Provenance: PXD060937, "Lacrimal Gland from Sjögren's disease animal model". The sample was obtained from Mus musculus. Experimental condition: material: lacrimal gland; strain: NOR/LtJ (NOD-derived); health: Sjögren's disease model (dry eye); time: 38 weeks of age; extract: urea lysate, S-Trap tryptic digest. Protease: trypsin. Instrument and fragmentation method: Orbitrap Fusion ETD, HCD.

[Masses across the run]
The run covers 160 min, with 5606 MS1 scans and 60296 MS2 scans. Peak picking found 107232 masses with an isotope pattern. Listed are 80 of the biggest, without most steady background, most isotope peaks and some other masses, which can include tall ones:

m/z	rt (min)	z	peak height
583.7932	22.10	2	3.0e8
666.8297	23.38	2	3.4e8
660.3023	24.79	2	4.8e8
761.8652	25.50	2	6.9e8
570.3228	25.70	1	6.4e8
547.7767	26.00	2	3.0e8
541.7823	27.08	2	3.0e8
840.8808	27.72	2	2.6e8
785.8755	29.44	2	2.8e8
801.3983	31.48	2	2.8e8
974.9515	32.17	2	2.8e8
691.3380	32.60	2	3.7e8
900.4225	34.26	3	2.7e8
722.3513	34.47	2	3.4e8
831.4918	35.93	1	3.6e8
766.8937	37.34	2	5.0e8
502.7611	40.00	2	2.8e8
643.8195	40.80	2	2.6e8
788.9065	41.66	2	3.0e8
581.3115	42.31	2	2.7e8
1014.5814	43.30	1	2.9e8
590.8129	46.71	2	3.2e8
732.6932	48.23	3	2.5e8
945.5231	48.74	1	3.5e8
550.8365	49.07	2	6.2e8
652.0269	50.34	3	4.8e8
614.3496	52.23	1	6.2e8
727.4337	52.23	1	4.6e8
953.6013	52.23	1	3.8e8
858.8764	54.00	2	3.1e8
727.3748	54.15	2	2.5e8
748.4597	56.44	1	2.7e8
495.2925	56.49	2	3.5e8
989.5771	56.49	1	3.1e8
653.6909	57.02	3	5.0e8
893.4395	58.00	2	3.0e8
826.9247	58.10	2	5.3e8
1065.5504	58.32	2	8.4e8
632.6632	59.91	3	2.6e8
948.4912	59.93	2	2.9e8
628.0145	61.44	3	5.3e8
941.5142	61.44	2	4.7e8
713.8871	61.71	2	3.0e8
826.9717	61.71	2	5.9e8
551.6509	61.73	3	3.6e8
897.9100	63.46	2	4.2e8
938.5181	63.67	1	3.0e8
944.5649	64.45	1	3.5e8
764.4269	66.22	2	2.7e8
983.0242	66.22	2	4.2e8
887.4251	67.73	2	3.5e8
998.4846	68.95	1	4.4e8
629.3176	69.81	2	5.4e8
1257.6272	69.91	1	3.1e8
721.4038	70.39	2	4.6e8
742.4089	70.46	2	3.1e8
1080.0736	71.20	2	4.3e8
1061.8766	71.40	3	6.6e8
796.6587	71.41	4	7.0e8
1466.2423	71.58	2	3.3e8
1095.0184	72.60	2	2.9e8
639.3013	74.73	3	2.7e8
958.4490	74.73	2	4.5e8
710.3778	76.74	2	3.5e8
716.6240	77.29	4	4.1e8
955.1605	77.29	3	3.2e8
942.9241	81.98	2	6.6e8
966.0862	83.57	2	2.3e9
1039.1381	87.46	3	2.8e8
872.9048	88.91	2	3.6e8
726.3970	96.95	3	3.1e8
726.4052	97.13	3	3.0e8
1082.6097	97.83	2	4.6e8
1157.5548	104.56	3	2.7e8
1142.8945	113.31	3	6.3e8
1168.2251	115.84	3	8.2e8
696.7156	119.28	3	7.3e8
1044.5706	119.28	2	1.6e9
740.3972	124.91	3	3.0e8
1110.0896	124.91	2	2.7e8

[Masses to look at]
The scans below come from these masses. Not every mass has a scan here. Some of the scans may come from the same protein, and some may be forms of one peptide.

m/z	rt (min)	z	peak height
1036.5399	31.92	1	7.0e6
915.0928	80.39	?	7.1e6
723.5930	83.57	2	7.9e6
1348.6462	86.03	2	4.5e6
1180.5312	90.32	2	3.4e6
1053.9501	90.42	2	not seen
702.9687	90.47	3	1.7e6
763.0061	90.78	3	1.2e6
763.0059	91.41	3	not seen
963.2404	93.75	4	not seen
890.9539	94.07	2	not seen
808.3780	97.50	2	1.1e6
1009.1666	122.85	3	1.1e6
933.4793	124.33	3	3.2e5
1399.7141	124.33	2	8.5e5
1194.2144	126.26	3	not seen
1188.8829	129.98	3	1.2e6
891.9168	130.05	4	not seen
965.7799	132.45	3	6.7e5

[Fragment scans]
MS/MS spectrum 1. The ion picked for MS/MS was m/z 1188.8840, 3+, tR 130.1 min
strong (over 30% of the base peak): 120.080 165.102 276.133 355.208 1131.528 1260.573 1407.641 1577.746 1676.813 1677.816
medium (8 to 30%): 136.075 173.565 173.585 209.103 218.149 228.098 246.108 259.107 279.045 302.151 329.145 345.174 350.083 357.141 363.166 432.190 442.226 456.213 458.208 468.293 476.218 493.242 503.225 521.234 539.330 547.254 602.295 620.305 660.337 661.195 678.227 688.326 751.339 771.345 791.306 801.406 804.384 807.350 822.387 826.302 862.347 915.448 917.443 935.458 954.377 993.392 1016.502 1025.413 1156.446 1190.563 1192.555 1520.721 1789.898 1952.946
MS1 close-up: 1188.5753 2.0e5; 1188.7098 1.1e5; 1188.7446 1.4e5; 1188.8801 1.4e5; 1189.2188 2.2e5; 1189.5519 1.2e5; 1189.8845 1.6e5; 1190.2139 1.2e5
Peptide: FQSSAVMALQEAC(mmts)EAYLVGLFEDTNLC(mmts)AIHAK
Reliability: 0.99
Fragment ions:
* 1577.75 = y14+
* 120.08 = F immonium
* 276.13 = b2+
* 1407.64 = y12+
* 355.21 = y3+
* 1677.82 = y15+ M+1
* 1260.57 = y11+
* 1676.81 = y15+
* 1131.53 = y10+
* 688.33 = y6+
* 1016.50 = y9+
* 136.08 = Y immonium
* 363.17 = b3+
* 259.11 = b2-NH3+
* 350.08 = int(EAC(mmts))
* 620.31 = b6+
* 1789.90 = y16+
* 539.33 = y5+
* 1520.72 = y13+
* 822.39 = b8+
* 521.23 = b5+
* 602.30 = b6-H2O+
* 503.23 = b5-H2O+
* 468.29 = y4+
* 915.45 = y8+
* 751.34 = b7+
* 345.17 = int(SSAV)
* 209.10 = int(HA)
* 228.10 = int(SSA-H2O)
* 935.46 = b9+
* 917.44 = b9-H2O+
* 801.41 = y7+
* 1952.95 = y17+
* 442.23 = int(ALQE)
* 246.11 = int(SSA)
* 1192.56 = b11+
* 302.15 = int(AVM)
* 432.19 = b4-H2O+
* 493.24 = a5+
* 329.15 = int(QEA)
* 279.05 = int(C(mmts)E)
* 218.15 = y2+

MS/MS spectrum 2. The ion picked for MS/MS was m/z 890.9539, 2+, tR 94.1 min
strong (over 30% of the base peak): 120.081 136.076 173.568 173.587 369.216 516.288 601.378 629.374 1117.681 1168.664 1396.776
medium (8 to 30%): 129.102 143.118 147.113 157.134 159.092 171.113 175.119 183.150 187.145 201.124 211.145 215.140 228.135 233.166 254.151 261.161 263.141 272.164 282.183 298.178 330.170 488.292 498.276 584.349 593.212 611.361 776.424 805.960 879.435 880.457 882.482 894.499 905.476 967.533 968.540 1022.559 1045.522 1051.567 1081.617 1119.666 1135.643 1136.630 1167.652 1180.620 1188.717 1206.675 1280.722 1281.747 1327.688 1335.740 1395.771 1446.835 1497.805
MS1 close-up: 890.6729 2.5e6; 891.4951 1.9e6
Peptide: SC(mmts)ENLAPFSTALQLLK
Reliability: 0.60
Fragment ions:
* 1117.68 = y10+
* 120.08 = F immonium
* 1188.72 = y11+
* 129.10 = y1-H2O+
* 147.11 = y1+
* 593.21 = b5+

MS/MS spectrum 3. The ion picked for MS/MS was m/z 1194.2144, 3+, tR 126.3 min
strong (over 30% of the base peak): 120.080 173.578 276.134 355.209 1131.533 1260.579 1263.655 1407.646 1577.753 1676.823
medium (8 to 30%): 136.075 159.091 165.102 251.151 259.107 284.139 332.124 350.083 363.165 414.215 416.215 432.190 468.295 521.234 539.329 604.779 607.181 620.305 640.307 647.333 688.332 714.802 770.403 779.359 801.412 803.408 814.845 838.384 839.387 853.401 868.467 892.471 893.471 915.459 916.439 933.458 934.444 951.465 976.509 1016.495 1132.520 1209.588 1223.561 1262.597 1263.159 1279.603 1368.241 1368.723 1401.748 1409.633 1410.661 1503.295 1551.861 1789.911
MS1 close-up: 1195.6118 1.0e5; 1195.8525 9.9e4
Relative to scan 1, this peptide measures about 15.99 Da heavier. Shared peaks include scan 1's y8+, y9+, y10+, y11+, y12+, y14+, y15+ and y16+. Shifted by that mass: that scan's b8+ to 838.38, b9+ to 951.47.
Peptide: FQSSAVM(ox)ALQEAC(mmts)EAYLVGLFEDTNLC(mmts)AIHAK
Reliability: 0.99
Fragment ions:
* 1577.75 = y14+
* 1407.65 = y12+
* 120.08 = F immonium
* 355.21 = y3+
* 1260.58 = y11+
* 1131.53 = y10+
* 276.13 = b2+
* 1676.82 = y15+
* 688.33 = y6+
* 136.08 = Y immonium
* 1016.50 = y9+
* 951.47 = b9+
* 915.46 = y8+
* 801.41 = y7+
* 539.33 = y5+
* 1789.91 = y16+
* 363.17 = b3+
* 620.31 = b6+
* 1279.60 = b12+
* 521.23 = b5+
* 933.46 = b9-H2O+
* 468.30 = y4+
* 350.08 = int(EAC(mmts))
* 259.11 = b2-NH3+
* 251.15 = int(IH)
* 934.44 = b9-NH3+
* 432.19 = b4-H2O+
* 838.38 = b8+

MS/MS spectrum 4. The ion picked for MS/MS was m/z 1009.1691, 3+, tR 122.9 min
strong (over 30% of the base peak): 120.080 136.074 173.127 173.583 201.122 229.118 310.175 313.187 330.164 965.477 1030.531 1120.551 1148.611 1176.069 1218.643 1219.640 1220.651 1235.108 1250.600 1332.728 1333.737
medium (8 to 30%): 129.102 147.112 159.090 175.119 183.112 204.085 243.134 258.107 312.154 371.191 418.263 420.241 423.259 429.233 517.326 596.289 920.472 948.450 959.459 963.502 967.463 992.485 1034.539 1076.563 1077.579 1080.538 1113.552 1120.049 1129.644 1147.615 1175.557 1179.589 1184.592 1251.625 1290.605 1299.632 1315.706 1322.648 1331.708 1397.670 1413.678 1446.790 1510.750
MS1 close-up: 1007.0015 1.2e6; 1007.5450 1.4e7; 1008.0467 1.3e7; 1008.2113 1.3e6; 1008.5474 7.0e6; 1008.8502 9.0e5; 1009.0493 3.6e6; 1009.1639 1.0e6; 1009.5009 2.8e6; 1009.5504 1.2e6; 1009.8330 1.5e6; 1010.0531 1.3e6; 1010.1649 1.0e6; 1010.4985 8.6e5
Peptide: TVEVETQGDDLQSLLFHFLDEWLYK
Reliability: 0.90
Fragment ions:
* 201.12 = b2+
* 173.13 = a2+
* 330.16 = b3+
* 310.18 = y2+
* 1120.55 = y18++ M+1
* 136.07 = Y immonium
* 120.08 = F immonium
* 1250.60 = y9+
* 147.11 = y1+
* 1120.05 = y18++
* 1290.61 = y21-NH3++
* 183.11 = b2-H2O+
* 1397.67 = y10+
* 129.10 = y1-H2O+
* 159.09 = W immonium
* 312.15 = b3-H2O+
* 1175.56 = y19-NH3++
* 423.26 = y3+
* 1113.55 = y8+
* 1510.75 = y11+
* 948.45 = b17-NH3++
* 429.23 = b4+

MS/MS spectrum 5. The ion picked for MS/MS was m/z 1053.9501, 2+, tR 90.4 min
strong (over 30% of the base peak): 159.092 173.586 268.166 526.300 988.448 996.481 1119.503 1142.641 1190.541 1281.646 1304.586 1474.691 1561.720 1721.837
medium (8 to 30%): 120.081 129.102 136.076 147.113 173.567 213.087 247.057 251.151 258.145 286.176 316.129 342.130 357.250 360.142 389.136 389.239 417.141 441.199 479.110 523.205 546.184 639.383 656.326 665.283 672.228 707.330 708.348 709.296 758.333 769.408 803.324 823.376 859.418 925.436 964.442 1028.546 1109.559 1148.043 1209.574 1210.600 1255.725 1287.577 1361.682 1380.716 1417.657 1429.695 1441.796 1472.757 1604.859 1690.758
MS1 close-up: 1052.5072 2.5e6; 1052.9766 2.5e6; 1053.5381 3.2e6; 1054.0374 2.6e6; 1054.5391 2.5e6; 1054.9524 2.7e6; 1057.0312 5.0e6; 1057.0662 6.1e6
Peptide: DDWESGLNAMEC(mmts)ALHLEK
Reliability: 0.99
Fragment ions:
* 159.09 = W immonium
* 1304.59 = y11+
* 526.30 = y4+
* 1119.50 = y9+
* 1190.54 = y10+
* 1474.69 = y13+
* 1561.72 = y14+
* 417.14 = b3+
* 859.42 = y7+
* 546.18 = b4+
* 147.11 = y1+
* 1417.66 = y12+
* 639.38 = y5+
* 803.32 = b7+
* 1690.76 = y15+
* 389.24 = y3+
* 672.23 = b6-H2O+
* 129.10 = y1-H2O+
* 258.15 = y2-H2O+
Another precursor seems to contribute: VSVVPDEVATIASEVNSFSR, 2+, precursor 1053.54. Ions: b3+ 286.18, y8+ 925.44, y9+ 996.48, y10+ 1109.56, y12+ 1281.65, y13+ 1380.72, y16+ 1721.84

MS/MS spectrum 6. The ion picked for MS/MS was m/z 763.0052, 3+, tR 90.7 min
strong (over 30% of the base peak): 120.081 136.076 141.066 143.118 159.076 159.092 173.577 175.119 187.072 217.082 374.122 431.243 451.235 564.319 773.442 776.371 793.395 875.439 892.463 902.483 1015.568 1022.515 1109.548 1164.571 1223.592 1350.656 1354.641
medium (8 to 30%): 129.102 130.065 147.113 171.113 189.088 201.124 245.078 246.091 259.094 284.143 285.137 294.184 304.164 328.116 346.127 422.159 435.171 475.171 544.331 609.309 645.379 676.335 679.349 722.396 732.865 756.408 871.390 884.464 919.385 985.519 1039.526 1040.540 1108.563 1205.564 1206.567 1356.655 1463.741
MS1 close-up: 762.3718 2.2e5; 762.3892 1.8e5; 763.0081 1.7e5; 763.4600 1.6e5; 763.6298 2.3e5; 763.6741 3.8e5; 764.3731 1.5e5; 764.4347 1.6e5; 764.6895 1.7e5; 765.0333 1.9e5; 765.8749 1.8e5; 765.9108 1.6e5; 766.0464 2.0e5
Peptide: GETDEEYLWC(mmts)IEQTLHFK
Reliability: 0.99
Fragment ions:
* 1164.57 = y9+
* 159.08 = a2+
* 902.48 = y7+
* 159.09 = W immonium
* 187.07 = b2+
* 1350.66 = y10+
* 120.08 = F immonium
* 136.08 = Y immonium
* 431.24 = y3+
* 1015.57 = y8+
* 773.44 = y6+
* 374.12 = int(DEE)
* 294.18 = y2+
* 645.38 = y5+
* 147.11 = y1+
* 129.10 = y1-H2O+
* 919.39 = b8-H2O+
* 475.17 = int(ETDE)
* 756.41 = y6-NH3+
* 346.13 = int(ETD)
* 1463.74 = y11+
* 544.33 = y4+
* 328.12 = int(ETD-H2O)
* 884.46 = y7-H2O+
* 422.16 = int(EEY)

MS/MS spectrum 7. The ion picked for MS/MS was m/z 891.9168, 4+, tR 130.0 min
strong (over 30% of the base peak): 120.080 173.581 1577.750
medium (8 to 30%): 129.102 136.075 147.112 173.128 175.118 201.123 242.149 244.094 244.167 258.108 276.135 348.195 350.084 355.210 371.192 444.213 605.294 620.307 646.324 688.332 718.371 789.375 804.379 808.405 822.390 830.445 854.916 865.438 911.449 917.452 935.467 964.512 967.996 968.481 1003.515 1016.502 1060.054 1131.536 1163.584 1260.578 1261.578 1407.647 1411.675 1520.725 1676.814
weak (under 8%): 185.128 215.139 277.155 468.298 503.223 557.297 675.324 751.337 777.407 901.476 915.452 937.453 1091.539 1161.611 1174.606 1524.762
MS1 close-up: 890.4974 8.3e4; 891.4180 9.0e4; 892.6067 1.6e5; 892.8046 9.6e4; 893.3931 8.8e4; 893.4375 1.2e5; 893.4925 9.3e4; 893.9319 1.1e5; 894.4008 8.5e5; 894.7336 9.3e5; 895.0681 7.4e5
The same neutral mass as scan 1, in a different charge state and at about the same time. Recurring here: scan 1's y8+, y9+, y10+, y11+, y12+, y13+, y14+ and y15+.
Peptide: FQSSAVMALQEAC(mmts)EAYLVGLFEDTNLC(mmts)AIHAK
Reliability: 0.99
Fragment ions:
* 120.08 = F immonium
* 1577.75 = y14+
* 1407.65 = y12+
* 136.08 = Y immonium
* 1261.58 = y11+ M+1
* 355.21 = y3+
* 1003.52 = y18-H2O++
* 968.00 = y17-H2O++
* 1260.58 = y11+
* 822.39 = b8+
* 242.15 = int(LQ)
* 350.08 = int(EAC(mmts))
* 258.11 = int(QE)
* 620.31 = b6+
* 1016.50 = y9+
* 201.12 = y2-NH3+
* 789.38 = y14++
* 444.21 = int(DTNL)
* 1520.73 = y13+
* 935.47 = b9+
* 1676.81 = y15+
* 1131.54 = y10+
* 688.33 = y6+
* 371.19 = int(LQE)
* 968.48 = y17-NH3++
* 804.38 = b8-H2O+
* 276.14 = b2+
* 917.45 = b9-H2O+
* 129.10 = y1-H2O+
* 348.20 = int(AYL)
* 147.11 = y1+
* 503.22 = b5-H2O+
* 185.13 = int(AL)
* 915.45 = y8+
* 751.34 = b7+
* 468.30 = y4+
* 277.16 = int(YL)

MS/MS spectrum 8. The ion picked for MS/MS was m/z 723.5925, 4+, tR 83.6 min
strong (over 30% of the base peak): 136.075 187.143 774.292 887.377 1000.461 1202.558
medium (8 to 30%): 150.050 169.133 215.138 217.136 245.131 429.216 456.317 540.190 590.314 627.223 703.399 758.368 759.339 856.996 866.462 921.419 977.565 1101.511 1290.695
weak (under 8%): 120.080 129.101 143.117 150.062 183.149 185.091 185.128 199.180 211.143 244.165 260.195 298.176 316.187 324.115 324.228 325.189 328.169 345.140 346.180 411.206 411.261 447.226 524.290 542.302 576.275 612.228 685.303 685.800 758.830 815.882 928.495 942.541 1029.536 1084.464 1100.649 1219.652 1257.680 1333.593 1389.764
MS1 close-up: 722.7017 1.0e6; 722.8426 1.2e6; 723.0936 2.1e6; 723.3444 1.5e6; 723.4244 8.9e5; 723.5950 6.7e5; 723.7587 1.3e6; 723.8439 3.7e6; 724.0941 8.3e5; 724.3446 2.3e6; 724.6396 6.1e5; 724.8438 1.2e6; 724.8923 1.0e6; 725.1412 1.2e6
Peptide: LATDKNDPHLC(mmts)DFIETYYLSEQVK selected as M+3
Reliability: 0.90
Fragment ions:
* 136.08 = Y immonium
* 590.31 = y5+
* 866.46 = y7+
* 758.37 = b7+
* 703.40 = y6+
* 921.42 = b16-H2O++
* 758.83 = b13++
* 129.10 = y1-H2O+
* 120.08 = F immonium
* 685.80 = b12++ M+1
* 685.30 = b12++
* 185.13 = b2+
* 1029.54 = y8+
* 1084.46 = b18-H2O++

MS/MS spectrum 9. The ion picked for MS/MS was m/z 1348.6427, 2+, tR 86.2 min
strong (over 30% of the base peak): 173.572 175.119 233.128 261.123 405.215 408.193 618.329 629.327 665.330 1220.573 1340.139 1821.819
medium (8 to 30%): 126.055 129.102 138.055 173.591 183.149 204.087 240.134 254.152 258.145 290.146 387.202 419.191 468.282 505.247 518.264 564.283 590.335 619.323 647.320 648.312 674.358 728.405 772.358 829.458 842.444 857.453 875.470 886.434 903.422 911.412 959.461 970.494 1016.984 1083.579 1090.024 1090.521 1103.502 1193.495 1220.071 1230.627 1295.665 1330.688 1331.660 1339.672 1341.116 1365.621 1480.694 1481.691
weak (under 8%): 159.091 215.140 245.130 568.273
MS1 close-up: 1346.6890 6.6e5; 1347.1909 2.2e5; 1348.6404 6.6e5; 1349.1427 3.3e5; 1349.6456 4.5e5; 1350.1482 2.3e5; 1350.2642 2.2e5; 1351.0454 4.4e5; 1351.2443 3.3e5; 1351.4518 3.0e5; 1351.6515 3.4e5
Peptide: EKPYFPIPEDC(mmts)TFIQNVPLEDR
Reliability: 0.99
Fragment ions:
* 629.33 = y5+
* 1821.82 = y15+
* 261.12 = int(PY)
* 408.19 = int(PYF)
* 618.33 = int(PYFPI)
* 233.13 = int(PY-CO)
* 665.33 = b5+
* 1340.14 = prec-NH3++
* 1220.57 = y20++ M+1
* 175.12 = y1+
* 911.41 = y15++
* 505.25 = int(PYFP)
* 1481.69 = y12+ M+1
* 1090.52 = y18++ M+1
* 875.47 = b7+
* 647.32 = b5-H2O+
* 842.44 = y7+
* 1480.69 = y12+
* 970.49 = y8+
* 258.15 = b2+
* 240.13 = b2-H2O+
* 857.45 = b7-H2O+
* 728.41 = y6+
* 518.26 = b4+
* 648.31 = b5-NH3+
* 1083.58 = y9+
* 1220.07 = y20++
* 290.15 = y2+
* 1090.02 = y18++
* 419.19 = y3+
* 245.13 = int(FP)

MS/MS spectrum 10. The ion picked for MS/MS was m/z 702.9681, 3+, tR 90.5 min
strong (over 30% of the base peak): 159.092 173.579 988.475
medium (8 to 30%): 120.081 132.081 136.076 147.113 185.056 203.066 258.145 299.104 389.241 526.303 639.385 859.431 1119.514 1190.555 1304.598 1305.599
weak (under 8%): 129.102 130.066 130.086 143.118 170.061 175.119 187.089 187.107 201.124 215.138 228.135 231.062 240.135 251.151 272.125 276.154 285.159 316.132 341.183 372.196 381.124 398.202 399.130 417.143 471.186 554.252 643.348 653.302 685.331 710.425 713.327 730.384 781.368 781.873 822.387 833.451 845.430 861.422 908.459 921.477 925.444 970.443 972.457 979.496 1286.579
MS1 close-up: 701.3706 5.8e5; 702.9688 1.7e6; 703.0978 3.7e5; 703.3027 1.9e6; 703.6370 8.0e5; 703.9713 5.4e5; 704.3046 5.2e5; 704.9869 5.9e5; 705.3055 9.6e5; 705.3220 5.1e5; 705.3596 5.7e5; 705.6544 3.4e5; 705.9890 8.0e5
Same neutral mass as scan 5, at another charge and at about the same time. Shared peaks include that scan's y1+, y3+, y4+, y5+, y7+, y9+, y10+ and y11+.
Peptide: DDWESGLNAMEC(mmts)ALHLEK
Reliability: 0.99
Fragment ions:
* 159.09 = W immonium
* 988.48 = y8+
* 1119.51 = y9+
* 859.43 = y7+
* 526.30 = y4+
* 1190.56 = y10+
* 639.39 = y5+
* 258.15 = y2-H2O+
* 1305.60 = y11+ M+1
* 1304.60 = y11+
* 203.07 = a2+
* 147.11 = y1+
* 389.24 = y3+
* 710.43 = y6+
* 228.14 = int(LN)
* 251.15 = int(LH)
* 781.87 = y14++ M+1
* 129.10 = y1-H2O+
* 130.07 = y2-NH3++
* 276.15 = y2+
* 231.06 = b2+
* 970.44 = y8-H2O+
* 285.16 = int(GLN)
* 316.13 = int(WE)
* 1286.58 = y11-H2O+
* 130.09 = y1-NH3+
* 471.19 = int(C(mmts)ALH)
* 399.13 = b3-H2O+
* 781.37 = y14++
* 417.14 = b3+

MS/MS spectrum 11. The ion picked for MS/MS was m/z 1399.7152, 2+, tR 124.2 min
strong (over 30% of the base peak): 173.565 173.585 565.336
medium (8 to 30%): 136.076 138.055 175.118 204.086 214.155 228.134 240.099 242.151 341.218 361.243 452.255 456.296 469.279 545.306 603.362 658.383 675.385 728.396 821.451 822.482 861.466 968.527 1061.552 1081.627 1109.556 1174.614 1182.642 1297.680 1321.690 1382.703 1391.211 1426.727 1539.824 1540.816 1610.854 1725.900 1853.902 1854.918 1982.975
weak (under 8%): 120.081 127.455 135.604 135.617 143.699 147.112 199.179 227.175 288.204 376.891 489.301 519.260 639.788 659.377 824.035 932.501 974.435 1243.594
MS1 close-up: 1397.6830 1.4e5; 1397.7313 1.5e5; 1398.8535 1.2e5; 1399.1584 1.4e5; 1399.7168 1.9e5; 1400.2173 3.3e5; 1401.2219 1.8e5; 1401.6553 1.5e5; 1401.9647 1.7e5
Peptide: QILNLYAEENAIEDTIFYLGEALR
Reliability: 0.99
Fragment ions:
* 565.34 = b5-NH3+
* 545.31 = y5+
* 1426.73 = y12+
* 658.38 = y6+
* 821.45 = y7+
* 1540.82 = y13+ M+1
* 968.53 = y8+
* 1391.21 = prec-NH3++
* 228.13 = int(LN)
* 1182.64 = y10+
* 452.26 = b4-NH3+
* 1539.82 = y13+
* 728.40 = b6-NH3+
* 175.12 = y1+
* 1297.68 = y11+
* 1854.92 = y16+ M+1
* 469.28 = b4+
* 1982.98 = y17+
* 214.16 = a2+
* 242.15 = b2+
* 1853.90 = y16+
* 341.22 = int(ILN)
* 136.08 = Y immonium
* 1610.85 = y14+
* 227.18 = int(IL)
* 199.18 = int(IL-CO)
* 120.08 = F immonium
* 288.20 = y2+

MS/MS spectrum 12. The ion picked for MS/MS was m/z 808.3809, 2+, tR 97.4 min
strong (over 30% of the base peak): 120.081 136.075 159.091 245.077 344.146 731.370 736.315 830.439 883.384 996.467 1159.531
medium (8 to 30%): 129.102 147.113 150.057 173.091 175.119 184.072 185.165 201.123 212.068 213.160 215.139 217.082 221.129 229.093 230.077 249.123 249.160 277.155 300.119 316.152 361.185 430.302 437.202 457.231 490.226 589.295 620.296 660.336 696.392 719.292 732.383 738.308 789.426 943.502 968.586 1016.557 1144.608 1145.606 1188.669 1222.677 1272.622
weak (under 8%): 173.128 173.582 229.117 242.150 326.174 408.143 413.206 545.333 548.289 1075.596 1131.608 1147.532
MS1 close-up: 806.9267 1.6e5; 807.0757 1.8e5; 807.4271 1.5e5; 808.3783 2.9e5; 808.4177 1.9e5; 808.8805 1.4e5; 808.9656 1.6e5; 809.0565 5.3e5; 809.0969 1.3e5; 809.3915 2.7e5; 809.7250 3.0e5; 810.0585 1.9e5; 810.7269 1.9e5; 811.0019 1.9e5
Peptide: DEVLYLFPSDLC(mmts)R
Reliability: 0.99
Fragment ions:
* 883.38 = y7+
* 736.32 = y6+
* 245.08 = b2+
* 1159.53 = y9+
* 996.47 = y8+
* 344.15 = b3+
* 120.08 = F immonium
* 136.08 = Y immonium
* 1272.62 = y10+
* 437.20 = y3+
* 457.23 = b4+
* 175.12 = y1+
* 217.08 = a2+
* 277.16 = int(LY)
* 620.30 = b5+
* 185.17 = int(VL-CO)
* 249.16 = int(LY-CO)
* 490.23 = y8-NH3++
* 213.16 = int(VL)
* 300.12 = int(PSD)
* 719.29 = y6-NH3+
* 316.15 = a3+
* 413.21 = int(PSDL)
Another precursor seems to contribute: TASEMVLADDNFSTIVAAVEEGR, 3+, precursor 809.06. Ions: b2+ 173.09, y3+ 361.19, y5+ 589.30, y6+ 660.34, y7+ 731.37, y8+ 830.44, y11+ 1131.61

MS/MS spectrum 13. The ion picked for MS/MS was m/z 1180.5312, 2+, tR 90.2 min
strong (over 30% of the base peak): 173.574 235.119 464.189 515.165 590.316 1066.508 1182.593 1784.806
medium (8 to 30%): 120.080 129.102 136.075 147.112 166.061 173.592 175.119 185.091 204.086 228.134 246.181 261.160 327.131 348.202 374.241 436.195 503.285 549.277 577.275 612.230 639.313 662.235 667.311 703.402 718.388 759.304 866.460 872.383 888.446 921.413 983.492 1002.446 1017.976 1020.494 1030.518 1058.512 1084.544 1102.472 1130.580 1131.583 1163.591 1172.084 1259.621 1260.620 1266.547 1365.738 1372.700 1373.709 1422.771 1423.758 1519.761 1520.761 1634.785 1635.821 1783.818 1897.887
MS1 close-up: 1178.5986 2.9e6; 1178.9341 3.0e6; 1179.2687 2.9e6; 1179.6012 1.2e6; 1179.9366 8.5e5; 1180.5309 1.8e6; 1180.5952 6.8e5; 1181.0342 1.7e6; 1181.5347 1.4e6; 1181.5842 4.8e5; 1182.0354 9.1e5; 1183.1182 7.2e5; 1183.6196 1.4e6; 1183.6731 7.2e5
Peptide: NDPHLC(mmts)DFIETYYLSEQVK
Reliability: 0.99
Fragment ions:
* 590.32 = y5+
* 464.19 = b4+
* 866.46 = y7+
* 374.24 = y3+
* 136.08 = Y immonium
* 1260.62 = y10+ M+1
* 1131.58 = y9+ M+1
* 703.40 = y6+
* 1259.62 = y10+
* 120.08 = F immonium
* 577.28 = b5+
* 348.20 = int(PHL)
* 1130.58 = y9+
* 1373.71 = y11+ M+1
* 612.23 = int(PHLC(mmts)D)
* 549.28 = a5+
* 436.20 = a4+
* 147.11 = y1+
* 1520.76 = y12+ M+1
* 1519.76 = y12+
* 1372.70 = y11+
* 246.18 = y2+
* 327.13 = b3+
* 503.29 = y4+
* 129.10 = y1-H2O+
* 1783.82 = y14+
* 1634.79 = y13+

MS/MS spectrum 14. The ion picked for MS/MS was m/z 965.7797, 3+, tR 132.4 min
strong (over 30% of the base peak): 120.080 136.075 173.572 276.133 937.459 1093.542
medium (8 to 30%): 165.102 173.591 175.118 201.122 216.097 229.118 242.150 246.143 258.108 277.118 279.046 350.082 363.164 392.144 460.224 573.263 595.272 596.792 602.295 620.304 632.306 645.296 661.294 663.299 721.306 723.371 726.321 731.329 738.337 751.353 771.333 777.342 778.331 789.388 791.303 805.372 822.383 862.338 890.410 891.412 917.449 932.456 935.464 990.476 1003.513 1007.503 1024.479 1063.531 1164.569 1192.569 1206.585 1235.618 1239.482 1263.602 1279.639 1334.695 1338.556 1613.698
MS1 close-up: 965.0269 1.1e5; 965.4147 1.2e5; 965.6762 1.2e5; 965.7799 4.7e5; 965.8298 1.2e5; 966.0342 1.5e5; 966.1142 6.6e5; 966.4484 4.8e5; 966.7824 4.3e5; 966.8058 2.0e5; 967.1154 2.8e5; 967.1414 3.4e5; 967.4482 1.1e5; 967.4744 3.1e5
Relative to scan 1, this peptide measures about 669.31 Da lighter. Shared peaks include scan 1's b2+, b3+, b6+, b7+, b8+, b9+ and b11+. Shifted by that mass: that scan's y12+ to 738.34 (y6+ here), y15+ to 1007.50 (y9+ here).
Peptide: FQSSAVMALQEAC(mmts)EAYLVGLFEDTNL
Reliability: 0.90
Fragment ions:
* 136.08 = Y immonium
* 120.08 = F immonium
* 276.13 = b2+
* 620.30 = b6+
* 822.38 = b8+
* 350.08 = int(EAC(mmts))
* 751.35 = b7+
* 1164.57 = a11+
* 392.14 = int(FED)
* 1263.60 = b12+
* 935.46 = b9+
* 891.41 = y8-NH3+
* 602.30 = b6-H2O+
* 1192.57 = b11+
* 917.45 = b9-H2O+
* 229.12 = y2-NH3+
* 1063.53 = b10+
* 738.34 = y6+
* 1007.50 = y9+
* 363.16 = b3+
* 721.31 = y6-NH3+
* 990.48 = y9-NH3+
* 246.14 = y2+
* 890.41 = y8-H2O+

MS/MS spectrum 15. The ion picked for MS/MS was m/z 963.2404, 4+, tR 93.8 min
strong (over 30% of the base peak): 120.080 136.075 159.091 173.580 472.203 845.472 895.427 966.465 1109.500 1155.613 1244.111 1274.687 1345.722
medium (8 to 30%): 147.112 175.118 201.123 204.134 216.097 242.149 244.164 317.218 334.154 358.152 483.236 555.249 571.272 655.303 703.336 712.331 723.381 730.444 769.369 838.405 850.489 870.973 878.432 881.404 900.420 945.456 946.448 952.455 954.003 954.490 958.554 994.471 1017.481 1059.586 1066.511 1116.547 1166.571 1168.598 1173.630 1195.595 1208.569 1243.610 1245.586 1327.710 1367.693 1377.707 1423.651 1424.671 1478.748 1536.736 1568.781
Peptide: MIHTPDADLDVTNILQADEPTTLATNTLDLNSVLGK
Reliability: 0.90
Fragment ions:
* 1109.50 = b10+
* 966.47 = a9+
* 1244.11 = b23-H2O++
* 1274.69 = y12+
* 845.47 = y8+
* 1345.72 = y13+
* 1208.57 = b11+
* 958.55 = y9+
* 555.25 = b10++
* 317.22 = y3+
* 730.44 = y7+
* 1173.63 = y11+
* 1059.59 = y10+
* 483.24 = b4+
* 994.47 = b9+
* 204.13 = y2+
* 1423.65 = b13+
* 1327.71 = y13-H2O+
* 147.11 = y1+
* 1536.74 = b14+
* 655.30 = b12++
* 870.97 = y17-NH3++
* 712.33 = b13++
* 703.34 = b13-H2O++

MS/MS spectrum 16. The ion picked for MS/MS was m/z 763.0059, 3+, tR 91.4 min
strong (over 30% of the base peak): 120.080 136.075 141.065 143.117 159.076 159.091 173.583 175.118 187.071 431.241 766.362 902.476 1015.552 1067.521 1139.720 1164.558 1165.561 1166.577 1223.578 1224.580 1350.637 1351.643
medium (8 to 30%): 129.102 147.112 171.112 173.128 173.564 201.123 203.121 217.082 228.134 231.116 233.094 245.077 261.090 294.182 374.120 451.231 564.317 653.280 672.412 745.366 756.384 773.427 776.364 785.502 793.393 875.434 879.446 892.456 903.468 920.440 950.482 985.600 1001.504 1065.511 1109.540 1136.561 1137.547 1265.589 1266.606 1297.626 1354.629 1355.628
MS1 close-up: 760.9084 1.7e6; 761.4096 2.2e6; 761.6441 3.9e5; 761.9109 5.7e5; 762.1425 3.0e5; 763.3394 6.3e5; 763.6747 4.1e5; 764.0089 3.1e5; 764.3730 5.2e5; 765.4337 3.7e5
Same precursor as scan 6. Shared peaks include scan 6's y1+, y2+, y3+, y6+, y7+, y8+, y9+ and y10+.
Peptide: GETDEEYLWC(mmts)IEQTLHFK
Reliability: 0.99
Fragment ions:
* 159.09 = W immonium
* 120.08 = F immonium
* 1165.56 = y9+ M+1
* 1164.56 = y9+
* 136.08 = Y immonium
* 159.08 = a2+
* 187.07 = b2+
* 1351.64 = y10+ M+1
* 1015.55 = y8+
* 902.48 = y7+
* 1350.64 = y10+
* 431.24 = y3+
* 129.10 = y1-H2O+
* 374.12 = int(DEE)
* 147.11 = y1+
* 294.18 = y2+
* 773.43 = y6+

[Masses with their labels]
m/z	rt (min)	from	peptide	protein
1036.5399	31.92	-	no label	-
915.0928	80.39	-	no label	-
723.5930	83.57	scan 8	LATDKNDPHLC(mmts)DFIETYYLSEQVK selected as M+3	Fth1
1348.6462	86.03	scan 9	EKPYFPIPEDC(mmts)TFIQNVPLEDR	Hnrnpu
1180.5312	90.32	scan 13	NDPHLC(mmts)DFIETYYLSEQVK	Fth1
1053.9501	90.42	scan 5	DDWESGLNAMEC(mmts)ALHLEK	Fth1
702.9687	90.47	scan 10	DDWESGLNAMEC(mmts)ALHLEK	Fth1
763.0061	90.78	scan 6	GETDEEYLWC(mmts)IEQTLHFK	Ahcy
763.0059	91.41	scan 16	GETDEEYLWC(mmts)IEQTLHFK	Ahcy
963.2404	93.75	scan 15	MIHTPDADLDVTNILQADEPTTLATNTLDLNSVLGK	Aimp2
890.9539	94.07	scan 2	SC(mmts)ENLAPFSTALQLLK (uncertain)	Aimp2, if the peptide is right
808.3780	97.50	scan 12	DEVLYLFPSDLC(mmts)R	Scarb2
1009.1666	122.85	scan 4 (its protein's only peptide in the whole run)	TVEVETQGDDLQSLLFHFLDEWLYK	Zbtb8os (rests on one peptide)
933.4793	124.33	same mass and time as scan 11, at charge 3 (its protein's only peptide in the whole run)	QILNLYAEENAIEDTIFYLGEALR	Tsg101 (rests on one peptide)
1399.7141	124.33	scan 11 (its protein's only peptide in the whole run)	QILNLYAEENAIEDTIFYLGEALR	Tsg101 (rests on one peptide)
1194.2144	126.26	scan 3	FQSSAVM(ox)ALQEAC(mmts)EAYLVGLFEDTNLC(mmts)AIHAK	H3c1
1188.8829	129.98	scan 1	FQSSAVMALQEAC(mmts)EAYLVGLFEDTNLC(mmts)AIHAK	H3c1
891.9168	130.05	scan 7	FQSSAVMALQEAC(mmts)EAYLVGLFEDTNLC(mmts)AIHAK	H3c1
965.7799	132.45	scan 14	FQSSAVMALQEAC(mmts)EAYLVGLFEDTNL	H3c1

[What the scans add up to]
- Scans 1, 3, 7 and 14: 2 peptides of Histone H3.1 (H3c1, P68433). These scans cover residues 85-116 of its 136 residues.
- Scans 5, 8, 10 and 13: 3 peptides of Ferritin heavy chain (Fth1, P09528). These scans cover residues 92-109 and 121-144 of its 182 residues.